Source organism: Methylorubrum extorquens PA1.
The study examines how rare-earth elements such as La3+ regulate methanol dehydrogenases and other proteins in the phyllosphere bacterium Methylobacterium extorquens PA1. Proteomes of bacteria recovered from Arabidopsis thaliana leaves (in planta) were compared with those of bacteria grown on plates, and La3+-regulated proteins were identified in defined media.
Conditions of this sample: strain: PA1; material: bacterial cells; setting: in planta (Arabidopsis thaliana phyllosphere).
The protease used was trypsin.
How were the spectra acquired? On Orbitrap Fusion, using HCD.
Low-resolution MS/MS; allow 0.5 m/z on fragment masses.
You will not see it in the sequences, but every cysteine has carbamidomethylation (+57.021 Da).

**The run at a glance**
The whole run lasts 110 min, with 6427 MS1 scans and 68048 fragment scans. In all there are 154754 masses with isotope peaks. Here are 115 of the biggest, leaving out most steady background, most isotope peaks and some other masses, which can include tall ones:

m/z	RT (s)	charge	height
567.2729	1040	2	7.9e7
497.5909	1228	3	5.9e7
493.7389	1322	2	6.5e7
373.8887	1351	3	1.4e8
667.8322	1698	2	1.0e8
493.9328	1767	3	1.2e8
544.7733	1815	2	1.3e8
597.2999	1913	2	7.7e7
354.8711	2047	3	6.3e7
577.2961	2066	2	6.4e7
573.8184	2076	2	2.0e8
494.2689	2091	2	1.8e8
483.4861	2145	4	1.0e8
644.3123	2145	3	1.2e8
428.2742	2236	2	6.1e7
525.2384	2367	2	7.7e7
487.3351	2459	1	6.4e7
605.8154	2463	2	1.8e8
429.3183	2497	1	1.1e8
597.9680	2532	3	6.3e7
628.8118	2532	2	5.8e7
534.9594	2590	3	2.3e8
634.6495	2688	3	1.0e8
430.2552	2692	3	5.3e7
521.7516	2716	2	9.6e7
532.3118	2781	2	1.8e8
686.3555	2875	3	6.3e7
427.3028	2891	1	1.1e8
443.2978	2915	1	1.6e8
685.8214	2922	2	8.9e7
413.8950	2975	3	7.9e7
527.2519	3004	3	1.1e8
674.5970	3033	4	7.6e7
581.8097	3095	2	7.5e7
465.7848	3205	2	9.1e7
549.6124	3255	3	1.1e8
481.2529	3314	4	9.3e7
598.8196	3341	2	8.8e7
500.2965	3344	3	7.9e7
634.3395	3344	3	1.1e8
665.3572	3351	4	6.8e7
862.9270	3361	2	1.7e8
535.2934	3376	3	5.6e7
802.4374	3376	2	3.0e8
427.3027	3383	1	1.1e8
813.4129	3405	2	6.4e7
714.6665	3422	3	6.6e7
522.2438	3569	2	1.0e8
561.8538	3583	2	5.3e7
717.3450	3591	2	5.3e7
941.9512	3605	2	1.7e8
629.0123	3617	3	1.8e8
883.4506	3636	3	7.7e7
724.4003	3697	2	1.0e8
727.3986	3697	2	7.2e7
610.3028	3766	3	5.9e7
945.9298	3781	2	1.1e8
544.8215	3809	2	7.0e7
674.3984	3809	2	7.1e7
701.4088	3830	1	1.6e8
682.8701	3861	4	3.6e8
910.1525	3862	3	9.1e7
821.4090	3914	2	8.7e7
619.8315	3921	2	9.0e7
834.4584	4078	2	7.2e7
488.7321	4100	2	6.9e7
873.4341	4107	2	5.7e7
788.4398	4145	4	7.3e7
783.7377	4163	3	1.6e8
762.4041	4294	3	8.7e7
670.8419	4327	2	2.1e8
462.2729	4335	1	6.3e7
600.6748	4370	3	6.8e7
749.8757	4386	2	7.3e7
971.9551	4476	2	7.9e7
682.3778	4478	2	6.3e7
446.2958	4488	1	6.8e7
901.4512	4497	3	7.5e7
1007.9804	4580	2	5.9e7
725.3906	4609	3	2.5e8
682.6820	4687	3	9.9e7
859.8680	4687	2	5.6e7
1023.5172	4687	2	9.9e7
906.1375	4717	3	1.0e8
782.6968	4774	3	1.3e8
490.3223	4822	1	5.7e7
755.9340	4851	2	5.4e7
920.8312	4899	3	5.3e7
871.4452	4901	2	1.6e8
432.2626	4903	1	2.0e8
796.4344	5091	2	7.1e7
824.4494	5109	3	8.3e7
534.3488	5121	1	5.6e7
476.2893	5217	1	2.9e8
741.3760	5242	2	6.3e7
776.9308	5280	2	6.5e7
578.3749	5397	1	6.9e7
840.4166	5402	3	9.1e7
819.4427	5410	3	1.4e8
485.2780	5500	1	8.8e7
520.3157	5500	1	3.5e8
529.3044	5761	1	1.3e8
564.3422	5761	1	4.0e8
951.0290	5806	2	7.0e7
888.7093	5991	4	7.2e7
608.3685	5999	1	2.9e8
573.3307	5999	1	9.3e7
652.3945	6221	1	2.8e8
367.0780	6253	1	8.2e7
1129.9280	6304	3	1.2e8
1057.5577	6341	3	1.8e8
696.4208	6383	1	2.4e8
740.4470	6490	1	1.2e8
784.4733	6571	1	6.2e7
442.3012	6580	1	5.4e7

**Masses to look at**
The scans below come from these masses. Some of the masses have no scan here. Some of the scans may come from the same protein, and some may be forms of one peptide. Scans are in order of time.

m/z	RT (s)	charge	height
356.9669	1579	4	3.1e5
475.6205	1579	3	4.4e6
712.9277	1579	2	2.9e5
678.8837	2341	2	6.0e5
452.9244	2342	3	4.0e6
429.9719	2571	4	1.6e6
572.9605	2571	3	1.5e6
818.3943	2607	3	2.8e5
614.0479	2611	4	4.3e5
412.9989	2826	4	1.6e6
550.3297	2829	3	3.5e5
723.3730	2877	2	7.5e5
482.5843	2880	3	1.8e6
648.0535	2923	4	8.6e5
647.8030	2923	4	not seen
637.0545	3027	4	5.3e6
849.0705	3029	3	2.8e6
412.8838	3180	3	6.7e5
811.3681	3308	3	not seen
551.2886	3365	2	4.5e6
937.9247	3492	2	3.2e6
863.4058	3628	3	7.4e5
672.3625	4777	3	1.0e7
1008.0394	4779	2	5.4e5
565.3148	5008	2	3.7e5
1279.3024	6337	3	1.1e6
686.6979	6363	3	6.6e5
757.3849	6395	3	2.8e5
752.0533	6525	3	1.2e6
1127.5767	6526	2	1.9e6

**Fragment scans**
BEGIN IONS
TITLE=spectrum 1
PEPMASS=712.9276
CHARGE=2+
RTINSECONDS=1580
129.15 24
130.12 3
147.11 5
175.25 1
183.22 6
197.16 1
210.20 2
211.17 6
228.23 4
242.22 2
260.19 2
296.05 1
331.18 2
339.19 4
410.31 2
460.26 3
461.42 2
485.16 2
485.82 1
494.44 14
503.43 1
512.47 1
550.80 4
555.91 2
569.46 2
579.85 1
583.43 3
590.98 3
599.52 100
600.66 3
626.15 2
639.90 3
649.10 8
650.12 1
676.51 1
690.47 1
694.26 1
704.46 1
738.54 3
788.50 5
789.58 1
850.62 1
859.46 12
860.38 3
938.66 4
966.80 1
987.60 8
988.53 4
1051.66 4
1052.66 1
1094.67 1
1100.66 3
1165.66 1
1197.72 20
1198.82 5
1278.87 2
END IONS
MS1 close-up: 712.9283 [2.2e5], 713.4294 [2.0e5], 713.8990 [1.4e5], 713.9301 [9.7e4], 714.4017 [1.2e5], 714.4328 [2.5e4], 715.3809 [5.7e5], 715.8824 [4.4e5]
Suggested sequence: KVPLKANVDEAIK
Assignment confidence: near certain
Ion assignments:
y1-H2O 129.15
y1 147.11
b2-H2O 210.20
b2-NH3 211.17
b2 228.23
y2-H2O 242.22
y2 260.19
y3 331.18
y4 460.26
y9^2+ 494.44
y10^2+ 550.80
b11^2+ 583.43
y11^2+ 599.52
y12^2+ 649.10
y7 788.50
y7 M+1 789.58
b8 850.62
y8 859.46
y8 M+1 860.38
y9 987.60
y9 M+1 988.53
b10 1094.67
y10 1100.66
b11 1165.66
y11 1197.72
y11 M+1 1198.82

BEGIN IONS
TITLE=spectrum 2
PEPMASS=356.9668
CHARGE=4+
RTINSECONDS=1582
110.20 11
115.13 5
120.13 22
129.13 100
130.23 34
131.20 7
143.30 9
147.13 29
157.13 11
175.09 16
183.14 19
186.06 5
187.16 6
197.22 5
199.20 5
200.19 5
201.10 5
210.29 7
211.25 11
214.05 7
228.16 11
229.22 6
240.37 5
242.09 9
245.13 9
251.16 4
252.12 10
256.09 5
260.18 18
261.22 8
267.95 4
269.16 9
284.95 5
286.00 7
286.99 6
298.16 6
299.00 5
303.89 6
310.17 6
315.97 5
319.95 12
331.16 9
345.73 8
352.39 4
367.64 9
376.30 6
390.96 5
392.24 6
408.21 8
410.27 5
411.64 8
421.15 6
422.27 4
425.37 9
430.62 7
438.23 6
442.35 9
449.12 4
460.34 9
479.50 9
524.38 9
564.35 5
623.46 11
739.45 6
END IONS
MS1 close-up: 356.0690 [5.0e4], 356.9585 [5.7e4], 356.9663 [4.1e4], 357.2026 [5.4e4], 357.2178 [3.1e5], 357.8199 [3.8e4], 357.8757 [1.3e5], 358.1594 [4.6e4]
The same neutral mass as scan 1, at another charge and at about the same time. Shared peaks include that scan's b2, y1, y2, y3 and y4.
Suggested sequence: KVPLKANVDEAIK
Assignment confidence: near certain
Ion assignments:
y1-H2O 129.13
y1 147.13
b2 228.16
y2-H2O 242.09
y2 260.18
y3 331.16
b7^2+ 376.30
b4 438.23
y4-H2O 442.35
y4 460.34

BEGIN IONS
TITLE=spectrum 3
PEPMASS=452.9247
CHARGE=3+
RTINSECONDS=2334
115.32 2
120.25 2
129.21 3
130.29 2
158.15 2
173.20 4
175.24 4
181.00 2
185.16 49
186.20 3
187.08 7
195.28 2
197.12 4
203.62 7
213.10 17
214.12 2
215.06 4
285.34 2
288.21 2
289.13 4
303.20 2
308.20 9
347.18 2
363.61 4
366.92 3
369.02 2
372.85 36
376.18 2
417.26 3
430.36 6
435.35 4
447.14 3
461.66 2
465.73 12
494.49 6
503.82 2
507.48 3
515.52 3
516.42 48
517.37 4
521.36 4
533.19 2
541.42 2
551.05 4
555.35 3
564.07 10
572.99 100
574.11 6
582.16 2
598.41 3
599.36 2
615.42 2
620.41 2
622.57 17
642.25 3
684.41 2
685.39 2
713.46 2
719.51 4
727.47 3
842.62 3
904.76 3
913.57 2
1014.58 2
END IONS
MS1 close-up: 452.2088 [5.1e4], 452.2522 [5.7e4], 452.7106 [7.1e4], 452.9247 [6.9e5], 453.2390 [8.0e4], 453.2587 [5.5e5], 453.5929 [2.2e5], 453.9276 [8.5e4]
Suggested sequence: LVITADEGLRGGR
Assignment confidence: near certain
Ion assignments:
y1 175.24
a2 185.16
b2 213.10
y2-NH3 215.06
y3 289.13
y6^2+ or b3-H2O 308.20
y7^2+ 372.85
y8^2+ 430.36
y9^2+ 465.73
y10^2+ 516.42
y11^2+ 572.99
y6 615.42
y12^2+ 622.57

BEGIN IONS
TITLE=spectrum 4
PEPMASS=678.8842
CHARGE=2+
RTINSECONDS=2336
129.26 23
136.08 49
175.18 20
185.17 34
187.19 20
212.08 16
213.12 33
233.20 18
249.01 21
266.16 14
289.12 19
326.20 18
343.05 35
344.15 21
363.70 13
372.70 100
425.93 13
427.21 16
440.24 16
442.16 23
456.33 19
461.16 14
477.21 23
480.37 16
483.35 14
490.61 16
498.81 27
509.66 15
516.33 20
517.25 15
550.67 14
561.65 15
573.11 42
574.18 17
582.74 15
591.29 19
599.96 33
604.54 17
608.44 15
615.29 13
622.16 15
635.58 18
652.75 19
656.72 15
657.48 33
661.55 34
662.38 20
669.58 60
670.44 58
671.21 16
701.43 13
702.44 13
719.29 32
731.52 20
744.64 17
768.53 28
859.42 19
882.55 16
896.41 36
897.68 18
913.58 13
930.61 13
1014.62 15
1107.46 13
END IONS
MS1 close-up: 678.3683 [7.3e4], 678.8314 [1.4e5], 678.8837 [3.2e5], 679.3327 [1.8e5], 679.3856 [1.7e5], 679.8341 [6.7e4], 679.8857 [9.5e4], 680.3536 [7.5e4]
Same neutral mass as scan 3, in a different charge state and at about the same time. Shared peaks include that scan's b2, y1, y3, y6, y7^2+, y10^2+ and y11^2+.
Suggested sequence: LVITADEGLRGGR
Assignment confidence: near certain
Ion assignments:
y1 175.18
a2 185.17
b2 213.12
y3 289.12
b3 326.20
y7^2+ 372.70
b4 or y4-H2O 427.21
b5-H2O 480.37
y10^2+ 516.33
y11^2+ 573.11
y6 615.29
parent-H2O^2+ 669.58
y7 744.64
y8 859.42
y9 930.61

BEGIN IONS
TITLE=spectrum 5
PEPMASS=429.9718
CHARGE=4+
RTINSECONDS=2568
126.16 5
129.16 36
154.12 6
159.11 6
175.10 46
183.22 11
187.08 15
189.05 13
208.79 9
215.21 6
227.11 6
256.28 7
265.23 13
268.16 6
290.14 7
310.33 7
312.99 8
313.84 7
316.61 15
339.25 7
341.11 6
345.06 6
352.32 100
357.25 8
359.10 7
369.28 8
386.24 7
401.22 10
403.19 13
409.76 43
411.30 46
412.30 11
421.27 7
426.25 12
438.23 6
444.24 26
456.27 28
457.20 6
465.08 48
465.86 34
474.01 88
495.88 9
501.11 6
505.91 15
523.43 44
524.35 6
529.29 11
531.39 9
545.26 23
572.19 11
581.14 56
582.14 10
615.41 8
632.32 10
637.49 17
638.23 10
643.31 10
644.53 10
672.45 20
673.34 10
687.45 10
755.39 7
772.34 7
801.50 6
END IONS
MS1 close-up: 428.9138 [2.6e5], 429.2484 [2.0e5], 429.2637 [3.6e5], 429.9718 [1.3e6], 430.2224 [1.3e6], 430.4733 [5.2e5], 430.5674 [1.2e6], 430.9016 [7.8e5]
Suggested sequence: SEKVIDVQDAWRDR
Assignment confidence: near certain
Ion assignments:
Imm-W 159.11
y1 175.10
a2 189.05
y2 290.14
b3 345.06
y5^2+ 352.32
b7^2+ 386.24
y6^2+ 409.76
b4-H2O 426.25
b4 444.24
y7^2+ 474.01
y8^2+ 523.43
a5 529.29
y9^2+ 581.14
y4 632.32
y10^2+ 637.49
b6 672.45
b6 M+1 673.34

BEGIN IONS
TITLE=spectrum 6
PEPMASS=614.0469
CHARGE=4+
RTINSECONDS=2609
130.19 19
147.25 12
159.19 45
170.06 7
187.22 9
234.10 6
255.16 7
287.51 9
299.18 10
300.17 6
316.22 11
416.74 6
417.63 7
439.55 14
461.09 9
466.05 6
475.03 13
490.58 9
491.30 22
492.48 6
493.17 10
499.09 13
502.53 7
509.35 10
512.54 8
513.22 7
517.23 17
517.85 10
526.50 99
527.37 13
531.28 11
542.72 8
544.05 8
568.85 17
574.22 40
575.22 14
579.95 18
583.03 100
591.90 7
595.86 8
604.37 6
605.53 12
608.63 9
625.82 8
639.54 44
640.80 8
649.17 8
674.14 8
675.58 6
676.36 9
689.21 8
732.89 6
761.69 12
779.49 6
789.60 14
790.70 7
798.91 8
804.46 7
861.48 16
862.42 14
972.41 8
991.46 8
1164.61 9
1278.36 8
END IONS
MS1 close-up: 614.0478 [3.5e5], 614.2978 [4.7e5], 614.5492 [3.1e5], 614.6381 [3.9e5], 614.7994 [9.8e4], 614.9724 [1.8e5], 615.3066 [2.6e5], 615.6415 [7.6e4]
Suggested sequence: HLATRGDQTAIIWEGDDPNESK
Assignment confidence: near certain
Ion assignments:
y1-NH3 130.19
y1 147.25
Imm-W 159.19
y2 234.10
b10^2+ 526.50
y5 574.22
y5 M+1 575.22
b11^2+ 583.03
b12^2+ 639.54
y6 689.21
y7 804.46
y8 861.48
y9-H2O 972.41
b11 1164.61

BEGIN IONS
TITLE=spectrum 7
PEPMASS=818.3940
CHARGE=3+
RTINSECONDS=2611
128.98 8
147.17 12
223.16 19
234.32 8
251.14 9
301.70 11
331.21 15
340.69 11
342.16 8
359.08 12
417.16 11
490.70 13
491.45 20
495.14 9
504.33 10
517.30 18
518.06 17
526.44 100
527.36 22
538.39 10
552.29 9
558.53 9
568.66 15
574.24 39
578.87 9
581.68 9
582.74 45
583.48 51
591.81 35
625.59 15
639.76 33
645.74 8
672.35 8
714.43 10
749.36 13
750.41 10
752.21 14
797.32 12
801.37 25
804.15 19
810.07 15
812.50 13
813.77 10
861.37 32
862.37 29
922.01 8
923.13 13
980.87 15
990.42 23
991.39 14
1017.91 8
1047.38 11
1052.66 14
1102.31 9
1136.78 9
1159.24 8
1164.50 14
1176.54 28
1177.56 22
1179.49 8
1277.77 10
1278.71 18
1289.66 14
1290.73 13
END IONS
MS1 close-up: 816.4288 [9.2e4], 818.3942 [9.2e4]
The same neutral mass as scan 6, at another charge and at about the same time. Shared peaks include scan 6's b11, b11^2+, b12^2+, y1, y2, y5, y7 and y8.
Suggested sequence: HLATRGDQTAIIWEGDDPNESK
Assignment confidence: near certain
Ion assignments:
y1-H2O 128.98
y1 147.17
a2 223.16
y2 234.32
b2 251.14
b9^2+ 490.70
b10^2+ 526.44
y5 574.24
b11^2+ 582.74
b12^2+ 639.76
y11^2+ 645.74
y6-NH3 672.35
b14^2+ 797.32
y7 804.15
parent-H2O^3+ 812.50
y8 861.37
y9 990.42
y9 M+1 991.39
b11 1164.50
y10 1176.54
y10 M+1 1177.56
b12 1277.77
y11 1289.66
y11 M+1 1290.73

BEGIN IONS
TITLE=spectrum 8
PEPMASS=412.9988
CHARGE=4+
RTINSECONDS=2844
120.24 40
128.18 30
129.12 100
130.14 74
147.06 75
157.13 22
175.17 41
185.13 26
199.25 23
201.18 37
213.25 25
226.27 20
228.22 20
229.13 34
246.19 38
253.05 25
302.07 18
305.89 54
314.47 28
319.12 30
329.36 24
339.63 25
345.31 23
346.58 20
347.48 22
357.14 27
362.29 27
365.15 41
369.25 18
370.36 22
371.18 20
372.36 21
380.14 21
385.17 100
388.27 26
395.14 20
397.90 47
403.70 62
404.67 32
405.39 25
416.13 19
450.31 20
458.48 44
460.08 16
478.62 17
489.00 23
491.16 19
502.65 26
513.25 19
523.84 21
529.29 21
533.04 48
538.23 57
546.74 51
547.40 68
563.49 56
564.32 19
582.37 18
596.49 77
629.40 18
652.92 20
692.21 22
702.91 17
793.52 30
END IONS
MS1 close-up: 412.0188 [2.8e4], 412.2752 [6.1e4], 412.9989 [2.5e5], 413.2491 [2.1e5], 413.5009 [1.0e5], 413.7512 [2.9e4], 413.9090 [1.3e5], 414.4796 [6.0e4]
Suggested sequence: RLDKDLVDHVIVVK
Assignment confidence: near certain
Ion assignments:
a1 or y1-H2O 129.12
y1 147.06
y2-H2O 228.22
y2 246.19
y3 345.31
a3 357.14
b9^3+ 365.15
b3 385.17
y7^2+ 405.39
y4 458.48
b8^2+ 478.62
b4 513.25
b9^2+ 546.74
b10^2+ 596.49
b11^2+ 652.92

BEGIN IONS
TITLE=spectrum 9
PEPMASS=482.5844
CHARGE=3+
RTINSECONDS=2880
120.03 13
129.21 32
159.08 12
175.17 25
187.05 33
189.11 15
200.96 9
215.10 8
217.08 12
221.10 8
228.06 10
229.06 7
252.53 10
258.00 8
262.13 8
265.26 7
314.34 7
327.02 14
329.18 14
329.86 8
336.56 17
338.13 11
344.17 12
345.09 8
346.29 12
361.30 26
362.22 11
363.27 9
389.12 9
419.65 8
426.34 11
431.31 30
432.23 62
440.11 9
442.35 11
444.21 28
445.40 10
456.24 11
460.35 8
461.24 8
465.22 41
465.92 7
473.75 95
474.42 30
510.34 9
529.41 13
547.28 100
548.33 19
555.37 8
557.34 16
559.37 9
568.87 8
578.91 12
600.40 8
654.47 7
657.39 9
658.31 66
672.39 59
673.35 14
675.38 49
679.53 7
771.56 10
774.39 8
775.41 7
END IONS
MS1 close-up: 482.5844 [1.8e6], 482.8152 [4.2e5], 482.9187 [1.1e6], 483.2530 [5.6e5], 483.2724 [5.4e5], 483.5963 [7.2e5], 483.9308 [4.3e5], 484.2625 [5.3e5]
Relative to scan 5, the neutral mass is about 271.13 Da lighter. Recurring here: scan 5's b4, b6 and y1. Moved by the same mass: scan 5's y4 to 361.30 (y2 here).
Suggested sequence: SEKVIDVQDAWR
Assignment confidence: near certain
Ion assignments:
Imm-W 159.08
y1 175.17
a2 189.11
b2 217.08
y2-NH3 344.17
y2 361.30
y3 432.23
b4 444.21
y4 547.28
y4 M+1 548.33
b5 557.34
b6-H2O 654.47
y5-NH3 658.31
b6 672.39
b6 M+1 673.35
y5 675.38
b7 771.56
y6 774.39

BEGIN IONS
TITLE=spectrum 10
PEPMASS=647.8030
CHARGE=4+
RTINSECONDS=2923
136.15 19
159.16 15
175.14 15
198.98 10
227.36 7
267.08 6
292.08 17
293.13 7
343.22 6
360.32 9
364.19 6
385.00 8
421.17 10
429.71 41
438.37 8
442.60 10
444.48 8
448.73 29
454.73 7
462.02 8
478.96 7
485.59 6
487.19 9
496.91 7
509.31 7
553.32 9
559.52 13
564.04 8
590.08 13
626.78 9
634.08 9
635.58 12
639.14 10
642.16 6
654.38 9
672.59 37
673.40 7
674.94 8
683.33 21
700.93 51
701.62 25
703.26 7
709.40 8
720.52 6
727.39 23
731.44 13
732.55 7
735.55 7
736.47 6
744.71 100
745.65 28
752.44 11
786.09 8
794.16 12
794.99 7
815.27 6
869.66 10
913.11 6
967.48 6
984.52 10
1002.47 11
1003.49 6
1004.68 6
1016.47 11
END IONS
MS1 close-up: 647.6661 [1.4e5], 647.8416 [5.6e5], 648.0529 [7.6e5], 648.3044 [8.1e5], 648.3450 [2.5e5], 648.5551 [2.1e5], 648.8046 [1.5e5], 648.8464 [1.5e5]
Suggested sequence: YKEMYEASVSGPETFWGEHGKR
Assignment confidence: near certain
Ion assignments:
Imm-Y 136.15
Imm-W 159.16
y1 175.14
b2 292.08
y3-NH3 343.22
y3 360.32
b3 421.17
y11^3+ 448.73
y9^2+ 559.52
y11^2+ 672.59
y6 683.33
y12^2+ 700.93
b13-H2O^2+ 727.39
y13^2+ 744.71
y14^2+ 794.16
b8 1002.47
b8 M+1 1003.49
y8 1016.47

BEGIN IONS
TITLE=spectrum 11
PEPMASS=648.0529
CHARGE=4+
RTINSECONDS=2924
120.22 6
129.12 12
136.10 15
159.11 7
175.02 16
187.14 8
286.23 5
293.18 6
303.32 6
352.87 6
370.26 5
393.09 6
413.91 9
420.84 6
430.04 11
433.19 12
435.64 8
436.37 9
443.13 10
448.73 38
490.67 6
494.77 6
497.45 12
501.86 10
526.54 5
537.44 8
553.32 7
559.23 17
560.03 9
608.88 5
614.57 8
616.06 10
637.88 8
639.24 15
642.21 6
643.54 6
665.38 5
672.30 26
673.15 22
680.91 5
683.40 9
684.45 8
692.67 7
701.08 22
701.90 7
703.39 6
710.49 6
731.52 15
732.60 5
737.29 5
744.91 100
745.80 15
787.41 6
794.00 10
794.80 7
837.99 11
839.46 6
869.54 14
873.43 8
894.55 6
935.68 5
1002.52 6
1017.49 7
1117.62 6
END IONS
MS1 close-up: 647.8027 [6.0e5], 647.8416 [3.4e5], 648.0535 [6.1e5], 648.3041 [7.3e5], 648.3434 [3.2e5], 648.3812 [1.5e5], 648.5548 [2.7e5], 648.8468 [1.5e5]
Suggested sequence: YKEMYEASVSGPETFWGEHGKR as its M+1 isotope
Assignment confidence: very likely
Ion assignments:
Imm-F 120.22
Imm-Y 136.10
Imm-W 159.11
y1 175.02
y2-NH3 286.23
y2 303.32
y11^3+ 448.73
y4 497.45
b8^2+ 501.86
parent-H2O^4+ 643.54
y6-H2O 665.38
y6 683.40
y12^2+ 701.08
y14^2+ 794.00
y7 869.54
b8 1002.52
y9 1117.62

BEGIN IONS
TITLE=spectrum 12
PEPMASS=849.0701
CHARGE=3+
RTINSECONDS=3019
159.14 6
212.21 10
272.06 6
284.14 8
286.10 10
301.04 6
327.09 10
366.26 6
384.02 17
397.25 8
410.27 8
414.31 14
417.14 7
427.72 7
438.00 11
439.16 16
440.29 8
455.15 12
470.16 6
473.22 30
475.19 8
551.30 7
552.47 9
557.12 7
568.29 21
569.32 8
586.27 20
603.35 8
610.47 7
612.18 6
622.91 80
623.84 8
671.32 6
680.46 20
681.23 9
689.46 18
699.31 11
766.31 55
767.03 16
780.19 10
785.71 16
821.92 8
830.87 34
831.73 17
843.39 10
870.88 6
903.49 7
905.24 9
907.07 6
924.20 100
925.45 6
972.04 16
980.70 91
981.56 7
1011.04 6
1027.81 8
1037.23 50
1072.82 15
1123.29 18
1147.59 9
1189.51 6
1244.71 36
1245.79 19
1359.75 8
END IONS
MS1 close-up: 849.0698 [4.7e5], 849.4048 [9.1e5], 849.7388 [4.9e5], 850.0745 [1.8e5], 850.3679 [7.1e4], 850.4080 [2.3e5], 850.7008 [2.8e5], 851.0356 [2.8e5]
Suggested sequence: GDQTAIIWEGDDPNESKHITYR
Assignment confidence: near certain
Ion assignments:
Imm-W 159.14
b3-NH3 284.14
b3 301.04
b4-H2O 384.02
y3 439.16
b5-H2O 455.15
b5 473.22
y4 552.47
b6-H2O 568.29
b6-H2O M+1 569.32
b6 586.27
y10^2+ 622.91
y11^2+ 680.46
y5 689.46
b7 699.31
y13^2+ 766.31
y14^2+ 830.87
parent-H2O^3+ 843.39
y15^2+ 924.20
y16^2+ 980.70
y17^2+ 1037.23
y18^2+ 1072.82
y19^2+ 1123.29
y9 1147.59
y10 or y21^2+ 1244.71
y11 1359.75

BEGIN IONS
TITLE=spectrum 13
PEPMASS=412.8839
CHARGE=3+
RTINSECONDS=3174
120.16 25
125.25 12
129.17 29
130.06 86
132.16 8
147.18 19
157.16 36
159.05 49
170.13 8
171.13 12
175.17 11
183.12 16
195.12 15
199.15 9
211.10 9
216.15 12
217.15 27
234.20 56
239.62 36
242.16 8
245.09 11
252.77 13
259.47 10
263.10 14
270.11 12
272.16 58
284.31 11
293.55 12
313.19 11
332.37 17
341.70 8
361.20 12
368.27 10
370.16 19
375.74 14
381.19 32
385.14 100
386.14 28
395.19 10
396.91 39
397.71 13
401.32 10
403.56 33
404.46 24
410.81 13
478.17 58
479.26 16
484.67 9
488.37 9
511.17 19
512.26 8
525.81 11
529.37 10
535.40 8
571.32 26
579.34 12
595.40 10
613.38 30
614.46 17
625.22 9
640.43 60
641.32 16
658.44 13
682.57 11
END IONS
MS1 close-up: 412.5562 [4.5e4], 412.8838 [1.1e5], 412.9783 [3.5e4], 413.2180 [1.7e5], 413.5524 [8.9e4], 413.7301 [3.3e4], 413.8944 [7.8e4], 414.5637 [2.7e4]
Suggested sequence: RIDWSTPFSK
Assignment confidence: near certain
Ion assignments:
Imm-F 120.16
a1 or y1-H2O 129.17
y1 147.18
Imm-W 159.05
y2-H2O 216.15
y2 234.20
y4^2+ 239.62
a2 242.16
b2 270.11
y3 381.19
b3 385.14
b3 M+1 386.14
y4 478.17
y4 M+1 479.26
b4 571.32
y5 579.34
b5 658.44

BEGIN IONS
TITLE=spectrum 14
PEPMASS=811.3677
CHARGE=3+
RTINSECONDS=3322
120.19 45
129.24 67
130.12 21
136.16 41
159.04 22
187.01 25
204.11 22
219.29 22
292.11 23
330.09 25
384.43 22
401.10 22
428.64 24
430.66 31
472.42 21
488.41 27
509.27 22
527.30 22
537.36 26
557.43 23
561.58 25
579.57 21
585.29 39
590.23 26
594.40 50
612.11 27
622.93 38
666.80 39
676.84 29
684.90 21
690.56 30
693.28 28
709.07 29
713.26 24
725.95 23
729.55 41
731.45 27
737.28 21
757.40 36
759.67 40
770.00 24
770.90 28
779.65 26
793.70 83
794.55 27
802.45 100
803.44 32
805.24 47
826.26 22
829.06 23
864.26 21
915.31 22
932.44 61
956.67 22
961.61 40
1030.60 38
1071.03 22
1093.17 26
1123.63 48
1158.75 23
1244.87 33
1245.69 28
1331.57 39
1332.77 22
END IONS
Relative to scan 10, this peptide measures about 156.10 Da lighter. Shared peaks include that scan's b2. Shifted by that mass, divided by the ion's charge: that scan's y3 to 204.11 (y2 here), y6 to 527.30 (y5 here), y11^2+ to 594.40 (y10^2+ here), y12^2+ to 622.93 (y11^2+ here), y13^2+ to 666.80 (y12^2+ here).
Suggested sequence: YKEMYEASVSGPETFWGEHGK
Assignment confidence: near certain
Ion assignments:
Imm-F 120.19
y1-H2O 129.24
Imm-Y 136.16
Imm-W 159.04
y2 204.11
b2 292.11
y5-H2O 509.27
y5 527.30
y10^2+ 594.40
y11^2+ 622.93
y12^2+ 666.80
y6 713.26
y20^3+ 757.40
y14^2+ 759.67
b7 915.31
y8 961.61
y19^2+ 1071.03
y11 1244.87
y12 1331.57

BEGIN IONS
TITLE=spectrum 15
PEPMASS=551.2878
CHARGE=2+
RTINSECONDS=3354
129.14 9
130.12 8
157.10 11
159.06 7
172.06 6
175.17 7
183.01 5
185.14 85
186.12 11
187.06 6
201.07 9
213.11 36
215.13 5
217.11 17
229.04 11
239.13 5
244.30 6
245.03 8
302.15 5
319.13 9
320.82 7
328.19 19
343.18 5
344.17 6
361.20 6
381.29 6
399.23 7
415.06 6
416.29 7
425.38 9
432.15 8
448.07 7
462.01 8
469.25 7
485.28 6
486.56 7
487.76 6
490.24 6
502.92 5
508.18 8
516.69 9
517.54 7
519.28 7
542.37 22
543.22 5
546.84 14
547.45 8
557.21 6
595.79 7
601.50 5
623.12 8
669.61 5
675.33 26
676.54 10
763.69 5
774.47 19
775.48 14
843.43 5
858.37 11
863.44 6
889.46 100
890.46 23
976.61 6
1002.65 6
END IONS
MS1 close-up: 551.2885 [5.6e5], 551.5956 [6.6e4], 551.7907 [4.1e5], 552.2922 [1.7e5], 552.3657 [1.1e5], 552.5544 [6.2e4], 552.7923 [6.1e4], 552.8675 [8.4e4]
Against scan 9, this peptide measures about 344.17 Da lighter. The peaks in common include scan 9's y1, y2, y3, y5 and y6. Shifted by that mass: that scan's b5 to 213.11 (b2 here), b6 to 328.19 (b3 here).
Suggested sequence: VIDVQDAWR
Assignment confidence: near certain
Ion assignments:
y1-H2O 157.10
Imm-W 159.06
y1 175.17
a2 185.14
b2 213.11
b3 328.19
y2-H2O 343.18
y2-NH3 344.17
y2 361.20
a4 399.23
y3 432.15
parent-H2O^2+ 542.37
y5 675.33
y6 774.47
y7 889.46
y7 M+1 890.46
y8 1002.65

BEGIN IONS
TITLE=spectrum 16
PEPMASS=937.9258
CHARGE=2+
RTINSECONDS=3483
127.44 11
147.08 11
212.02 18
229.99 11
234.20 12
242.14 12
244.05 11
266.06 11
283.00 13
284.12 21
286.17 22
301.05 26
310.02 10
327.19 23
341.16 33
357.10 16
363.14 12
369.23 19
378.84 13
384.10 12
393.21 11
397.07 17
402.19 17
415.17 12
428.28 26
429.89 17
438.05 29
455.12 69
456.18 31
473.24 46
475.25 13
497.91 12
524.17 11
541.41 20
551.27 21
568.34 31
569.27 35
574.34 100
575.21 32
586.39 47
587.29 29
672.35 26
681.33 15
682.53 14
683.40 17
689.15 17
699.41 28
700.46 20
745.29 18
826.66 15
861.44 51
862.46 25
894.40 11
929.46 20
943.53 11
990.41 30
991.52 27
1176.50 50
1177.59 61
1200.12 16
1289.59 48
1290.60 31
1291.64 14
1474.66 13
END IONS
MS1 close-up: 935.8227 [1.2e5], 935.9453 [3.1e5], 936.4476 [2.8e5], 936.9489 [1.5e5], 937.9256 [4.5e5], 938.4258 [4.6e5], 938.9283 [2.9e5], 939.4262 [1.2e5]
Compared with scan 6, this peptide measures about 578.32 Da lighter. Shared peaks include scan 6's y1, y2, y5 and y8. Shifted by that mass: scan 6's b11 to 586.39 (b6 here).
Suggested sequence: GDQTAIIWEGDDPNESK
Assignment confidence: near certain
Ion assignments:
y1 147.08
y2 234.20
b3-NH3 284.12
b3 301.05
y3 363.14
b4-H2O 384.10
b4 402.19
b5 473.24
b6-H2O 568.34
b6-NH3 569.27
y5 574.34
y5 M+1 575.21
b6 586.39
y6-NH3 672.35
b7-H2O 681.33
b7 699.41
y8 861.44
y8 M+1 862.46
y9 990.41
y10 1176.50
y11 1289.59
y11 M+1 1290.60

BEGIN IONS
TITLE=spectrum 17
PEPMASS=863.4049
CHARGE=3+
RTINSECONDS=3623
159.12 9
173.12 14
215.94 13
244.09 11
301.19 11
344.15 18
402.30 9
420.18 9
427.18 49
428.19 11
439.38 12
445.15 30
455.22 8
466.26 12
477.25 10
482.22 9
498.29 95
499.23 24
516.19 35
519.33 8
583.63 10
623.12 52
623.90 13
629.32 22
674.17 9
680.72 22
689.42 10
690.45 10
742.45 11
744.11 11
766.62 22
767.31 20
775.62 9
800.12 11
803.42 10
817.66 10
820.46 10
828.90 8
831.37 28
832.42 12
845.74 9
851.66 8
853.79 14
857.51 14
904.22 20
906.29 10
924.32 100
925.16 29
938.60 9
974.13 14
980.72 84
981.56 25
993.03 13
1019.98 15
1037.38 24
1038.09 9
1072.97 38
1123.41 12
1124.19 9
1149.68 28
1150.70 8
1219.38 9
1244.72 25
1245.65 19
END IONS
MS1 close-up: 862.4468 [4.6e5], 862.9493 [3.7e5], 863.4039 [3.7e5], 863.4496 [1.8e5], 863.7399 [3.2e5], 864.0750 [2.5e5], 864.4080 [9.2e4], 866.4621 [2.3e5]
Relative to scan 12, this peptide measures about 43.00 Da heavier. The peaks in common include scan 12's y3, y5, y10^2+, y13^2+, y14^2+, y15^2+, y16^2+ and y18^2+. Shifted by that mass: scan 12's b3 to 344.15, b5 to 516.19, b6 to 629.32, b7 to 742.45.
Suggested sequence: [+43.0058]-GDQTAIIWEGDDPNESKHITYR
Assignment confidence: very likely
Ion assignments:
Imm-W 159.12
b3 344.15
b4-H2O 427.18
y3 439.38
b4 445.15
b5-H2O 498.29
b5 516.19
y10^2+ 623.12
b6 629.32
y5 689.42
b7 742.45
y13^2+ 766.62
y14^2+ 831.37
parent-H2O^3+ 857.51
y15^2+ 924.32
y16^2+ 980.72
y18^2+ 1072.97
y10 or y21^2+ 1244.72

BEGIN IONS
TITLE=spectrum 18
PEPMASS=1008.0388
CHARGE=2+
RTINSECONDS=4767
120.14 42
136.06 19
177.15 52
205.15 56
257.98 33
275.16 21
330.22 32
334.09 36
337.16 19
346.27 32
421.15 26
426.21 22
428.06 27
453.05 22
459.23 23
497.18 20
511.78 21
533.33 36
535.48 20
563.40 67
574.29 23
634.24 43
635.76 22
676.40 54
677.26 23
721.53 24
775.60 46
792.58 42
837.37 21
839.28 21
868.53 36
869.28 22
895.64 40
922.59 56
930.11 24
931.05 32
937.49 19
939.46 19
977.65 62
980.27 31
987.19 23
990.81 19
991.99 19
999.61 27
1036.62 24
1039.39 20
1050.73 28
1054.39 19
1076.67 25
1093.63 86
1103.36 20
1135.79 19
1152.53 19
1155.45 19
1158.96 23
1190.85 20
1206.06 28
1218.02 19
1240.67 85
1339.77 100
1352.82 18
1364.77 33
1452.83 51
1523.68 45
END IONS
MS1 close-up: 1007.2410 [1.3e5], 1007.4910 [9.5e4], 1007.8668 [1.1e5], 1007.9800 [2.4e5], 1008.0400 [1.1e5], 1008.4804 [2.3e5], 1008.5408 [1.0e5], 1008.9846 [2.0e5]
Suggested sequence: LGAIHAIVFGGFSPDSLASR
Assignment confidence: very likely
Ion assignments:
Imm-F 120.14
b4-H2O 337.16
y5 533.33
a6 535.48
b6 563.40
b7 676.40
b7 M+1 677.26
b8 775.60
b9 922.59
y10 or b11 1036.62
y11 1093.63
y12 1240.67
y13 1339.77
y14 1452.83
y15 1523.68

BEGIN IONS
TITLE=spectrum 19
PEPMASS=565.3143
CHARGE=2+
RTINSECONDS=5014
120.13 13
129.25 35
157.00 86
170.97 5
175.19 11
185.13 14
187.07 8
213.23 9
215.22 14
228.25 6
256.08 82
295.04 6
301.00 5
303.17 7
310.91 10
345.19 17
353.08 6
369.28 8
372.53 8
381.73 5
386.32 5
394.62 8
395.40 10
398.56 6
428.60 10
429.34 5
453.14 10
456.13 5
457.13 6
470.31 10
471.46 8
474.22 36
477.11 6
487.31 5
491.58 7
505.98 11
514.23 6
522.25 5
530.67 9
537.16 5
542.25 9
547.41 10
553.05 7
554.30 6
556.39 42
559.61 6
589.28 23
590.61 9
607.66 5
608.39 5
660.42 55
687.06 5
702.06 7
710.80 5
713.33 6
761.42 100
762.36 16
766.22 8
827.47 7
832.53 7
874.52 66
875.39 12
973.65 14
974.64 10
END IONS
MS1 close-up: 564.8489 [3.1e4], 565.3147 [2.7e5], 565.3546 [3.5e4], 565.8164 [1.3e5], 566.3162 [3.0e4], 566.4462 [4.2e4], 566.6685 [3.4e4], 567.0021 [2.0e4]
Suggested sequence: [+43.0058]-LVITADEGLR
Assignment confidence: very likely
Ion assignments:
a1 129.25
b1 157.00
y1 175.19
a2 228.25
b2 256.08
y3 345.19
b3 369.28
b4 470.31
y4 474.22
y9^2+ 487.31
parent-H2O^2+ 556.39
y5 589.28
y6 660.42
y7 761.42
y7 M+1 762.36
y8 874.52
y8 M+1 875.39
y9 973.65
y9 M+1 974.64

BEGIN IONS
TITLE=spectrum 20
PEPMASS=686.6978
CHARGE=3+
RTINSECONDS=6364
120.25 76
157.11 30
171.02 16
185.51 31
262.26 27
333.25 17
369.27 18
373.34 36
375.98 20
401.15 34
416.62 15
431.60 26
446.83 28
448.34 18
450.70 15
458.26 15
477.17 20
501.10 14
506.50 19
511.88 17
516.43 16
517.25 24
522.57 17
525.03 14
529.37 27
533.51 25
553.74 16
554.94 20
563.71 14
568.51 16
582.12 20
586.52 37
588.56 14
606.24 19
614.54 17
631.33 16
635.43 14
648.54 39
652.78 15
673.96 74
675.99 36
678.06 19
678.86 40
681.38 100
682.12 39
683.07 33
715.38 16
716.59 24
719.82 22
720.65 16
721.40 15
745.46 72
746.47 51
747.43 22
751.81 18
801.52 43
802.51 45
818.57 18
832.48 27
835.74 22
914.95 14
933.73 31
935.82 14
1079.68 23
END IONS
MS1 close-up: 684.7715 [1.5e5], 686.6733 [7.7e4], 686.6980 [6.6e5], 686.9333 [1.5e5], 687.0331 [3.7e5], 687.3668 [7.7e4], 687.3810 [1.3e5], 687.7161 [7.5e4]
Suggested sequence: none found

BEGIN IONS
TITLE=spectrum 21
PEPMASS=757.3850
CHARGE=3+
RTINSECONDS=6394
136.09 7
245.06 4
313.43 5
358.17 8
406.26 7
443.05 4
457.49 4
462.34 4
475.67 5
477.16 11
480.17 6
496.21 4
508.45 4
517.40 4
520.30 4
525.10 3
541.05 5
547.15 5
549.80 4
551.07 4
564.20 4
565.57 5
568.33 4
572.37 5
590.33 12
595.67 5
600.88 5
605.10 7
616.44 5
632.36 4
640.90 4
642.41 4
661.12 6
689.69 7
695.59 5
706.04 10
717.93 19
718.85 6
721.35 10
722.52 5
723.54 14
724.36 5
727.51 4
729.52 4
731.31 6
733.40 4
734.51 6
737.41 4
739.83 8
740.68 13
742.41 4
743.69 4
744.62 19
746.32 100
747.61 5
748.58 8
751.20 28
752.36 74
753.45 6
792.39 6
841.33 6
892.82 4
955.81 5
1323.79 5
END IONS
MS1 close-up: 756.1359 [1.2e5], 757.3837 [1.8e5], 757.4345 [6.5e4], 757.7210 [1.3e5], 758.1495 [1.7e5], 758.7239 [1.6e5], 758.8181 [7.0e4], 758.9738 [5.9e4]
Suggested sequence: VTLYLPM[+15.9949]IPEAAYAMLACAR
Assignment confidence: very likely
Ion assignments:
Imm-Y 136.09
y3 406.26
y4 477.16
y5 or b5 590.33
y6 721.35
y6 M+1 722.52
b13^2+ 739.83

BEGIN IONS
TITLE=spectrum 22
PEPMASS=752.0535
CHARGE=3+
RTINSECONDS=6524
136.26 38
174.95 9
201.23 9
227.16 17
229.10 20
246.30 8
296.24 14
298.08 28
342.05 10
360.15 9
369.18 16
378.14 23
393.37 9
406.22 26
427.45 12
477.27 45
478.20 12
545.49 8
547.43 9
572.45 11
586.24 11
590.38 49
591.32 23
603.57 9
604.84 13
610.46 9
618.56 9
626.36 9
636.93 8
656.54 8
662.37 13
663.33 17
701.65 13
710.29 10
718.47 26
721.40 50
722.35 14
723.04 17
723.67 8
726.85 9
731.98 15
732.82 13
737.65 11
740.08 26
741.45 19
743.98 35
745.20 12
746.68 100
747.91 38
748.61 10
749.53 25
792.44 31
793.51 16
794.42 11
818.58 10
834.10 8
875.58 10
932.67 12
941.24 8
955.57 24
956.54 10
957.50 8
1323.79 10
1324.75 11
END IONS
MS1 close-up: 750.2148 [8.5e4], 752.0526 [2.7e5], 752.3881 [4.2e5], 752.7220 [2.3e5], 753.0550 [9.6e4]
Relative to scan 21, the neutral mass is about 15.99 Da lighter. The peaks in common include scan 21's y3 and y6. Moved by the same mass, divided by the ion's charge: scan 21's b13^2+ to 731.98.
Suggested sequence: VTLYLPMIPEAAYAMLACAR
Assignment confidence: near certain
Ion assignments:
Imm-Y 136.26
b2 201.23
y2 246.30
y3 406.22
y4 or b4 477.27
b5-H2O or y5-H2O 572.45
y5 or b5 590.38
y11-H2O^2+ 604.84
y12^2+ 662.37
y6 721.40
y6 M+1 722.35
b13-H2O^2+ 723.04
b13^2+ 731.98
y7 792.44
y7 M+1 793.51
b7 818.58
y8 955.57
y8 M+1 956.54
y12 1323.79

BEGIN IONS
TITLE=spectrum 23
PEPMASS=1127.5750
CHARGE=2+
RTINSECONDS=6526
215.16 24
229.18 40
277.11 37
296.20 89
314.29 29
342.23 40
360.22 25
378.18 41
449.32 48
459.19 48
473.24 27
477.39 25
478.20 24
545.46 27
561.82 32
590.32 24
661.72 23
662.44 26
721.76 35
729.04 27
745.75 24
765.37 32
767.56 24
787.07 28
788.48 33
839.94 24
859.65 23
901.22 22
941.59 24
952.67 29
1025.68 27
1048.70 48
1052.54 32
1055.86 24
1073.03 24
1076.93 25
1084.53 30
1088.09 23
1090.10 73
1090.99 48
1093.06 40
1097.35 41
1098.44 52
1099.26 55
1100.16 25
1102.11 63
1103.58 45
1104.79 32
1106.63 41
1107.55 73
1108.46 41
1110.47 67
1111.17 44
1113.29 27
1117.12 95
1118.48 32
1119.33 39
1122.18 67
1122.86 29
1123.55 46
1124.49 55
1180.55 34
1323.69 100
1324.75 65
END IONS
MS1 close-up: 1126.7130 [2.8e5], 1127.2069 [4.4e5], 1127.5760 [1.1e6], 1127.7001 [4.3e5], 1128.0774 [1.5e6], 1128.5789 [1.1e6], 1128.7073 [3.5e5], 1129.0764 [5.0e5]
Suggested sequence: VTLYLPMIPEAAYAMLACAR
Assignment confidence: very likely
Ion assignments:
b3-H2O 296.20
b3 314.29
y4-H2O or b4-H2O 459.19
b4 or y4 477.39
y5 or b5 590.32
y12^2+ 662.44
y10 1097.35
parent-H2O^2+ 1118.48
y12 1323.69
y12 M+1 1324.75

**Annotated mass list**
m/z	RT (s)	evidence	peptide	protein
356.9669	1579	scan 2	KVPLKANVDEAIK	acsA
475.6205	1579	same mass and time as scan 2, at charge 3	KVPLKANVDEAIK	acsA
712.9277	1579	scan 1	KVPLKANVDEAIK	acsA
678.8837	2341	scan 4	LVITADEGLRGGR	acsA
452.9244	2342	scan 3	LVITADEGLRGGR	acsA
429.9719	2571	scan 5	SEKVIDVQDAWRDR	acsA
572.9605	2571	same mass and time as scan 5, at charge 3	SEKVIDVQDAWRDR	acsA
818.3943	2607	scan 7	HLATRGDQTAIIWEGDDPNESK	acsA
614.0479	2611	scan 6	HLATRGDQTAIIWEGDDPNESK	acsA
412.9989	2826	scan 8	RLDKDLVDHVIVVK	acsA
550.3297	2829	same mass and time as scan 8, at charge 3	RLDKDLVDHVIVVK	acsA
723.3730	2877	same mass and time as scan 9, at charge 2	SEKVIDVQDAWR	acsA
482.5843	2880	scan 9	SEKVIDVQDAWR	acsA
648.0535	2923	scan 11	YKEMYEASVSGPETFWGEHGKR as its M+1 isotope	acsA
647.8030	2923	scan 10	YKEMYEASVSGPETFWGEHGKR	acsA
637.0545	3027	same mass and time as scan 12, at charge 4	GDQTAIIWEGDDPNESKHITYR	acsA
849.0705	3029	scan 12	GDQTAIIWEGDDPNESKHITYR	acsA
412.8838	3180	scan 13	RIDWSTPFSK	acsA
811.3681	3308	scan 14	YKEMYEASVSGPETFWGEHGK	acsA
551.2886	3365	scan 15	VIDVQDAWR	acsA
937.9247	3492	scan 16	GDQTAIIWEGDDPNESK	acsA
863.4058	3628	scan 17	[+43.0058]-GDQTAIIWEGDDPNESKHITYR	acsA
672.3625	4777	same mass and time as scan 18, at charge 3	LGAIHAIVFGGFSPDSLASR	acsA
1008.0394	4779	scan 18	LGAIHAIVFGGFSPDSLASR	acsA
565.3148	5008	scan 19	[+43.0058]-LVITADEGLR	acsA
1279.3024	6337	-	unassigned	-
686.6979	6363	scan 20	unassigned	-
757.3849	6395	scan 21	VTLYLPM[+15.9949]IPEAAYAMLACAR	acsA
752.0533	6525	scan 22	VTLYLPMIPEAAYAMLACAR	acsA
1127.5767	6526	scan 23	VTLYLPMIPEAAYAMLACAR	acsA

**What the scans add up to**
- Scans 1, 2, 3, 4, 5, 6, 7, 8, 9, 10, 11, 12, 13, 14, 15, 16, 17, 18, 19, 21, 22 and 23: 15 peptides of Acetyl-coenzyme A synthetase (acsA, A9W5V0, Methylorubrum extorquens). These scans cover residues 2-15, 23-53, 84-110, 134-173 and 181-220 of its 649 residues.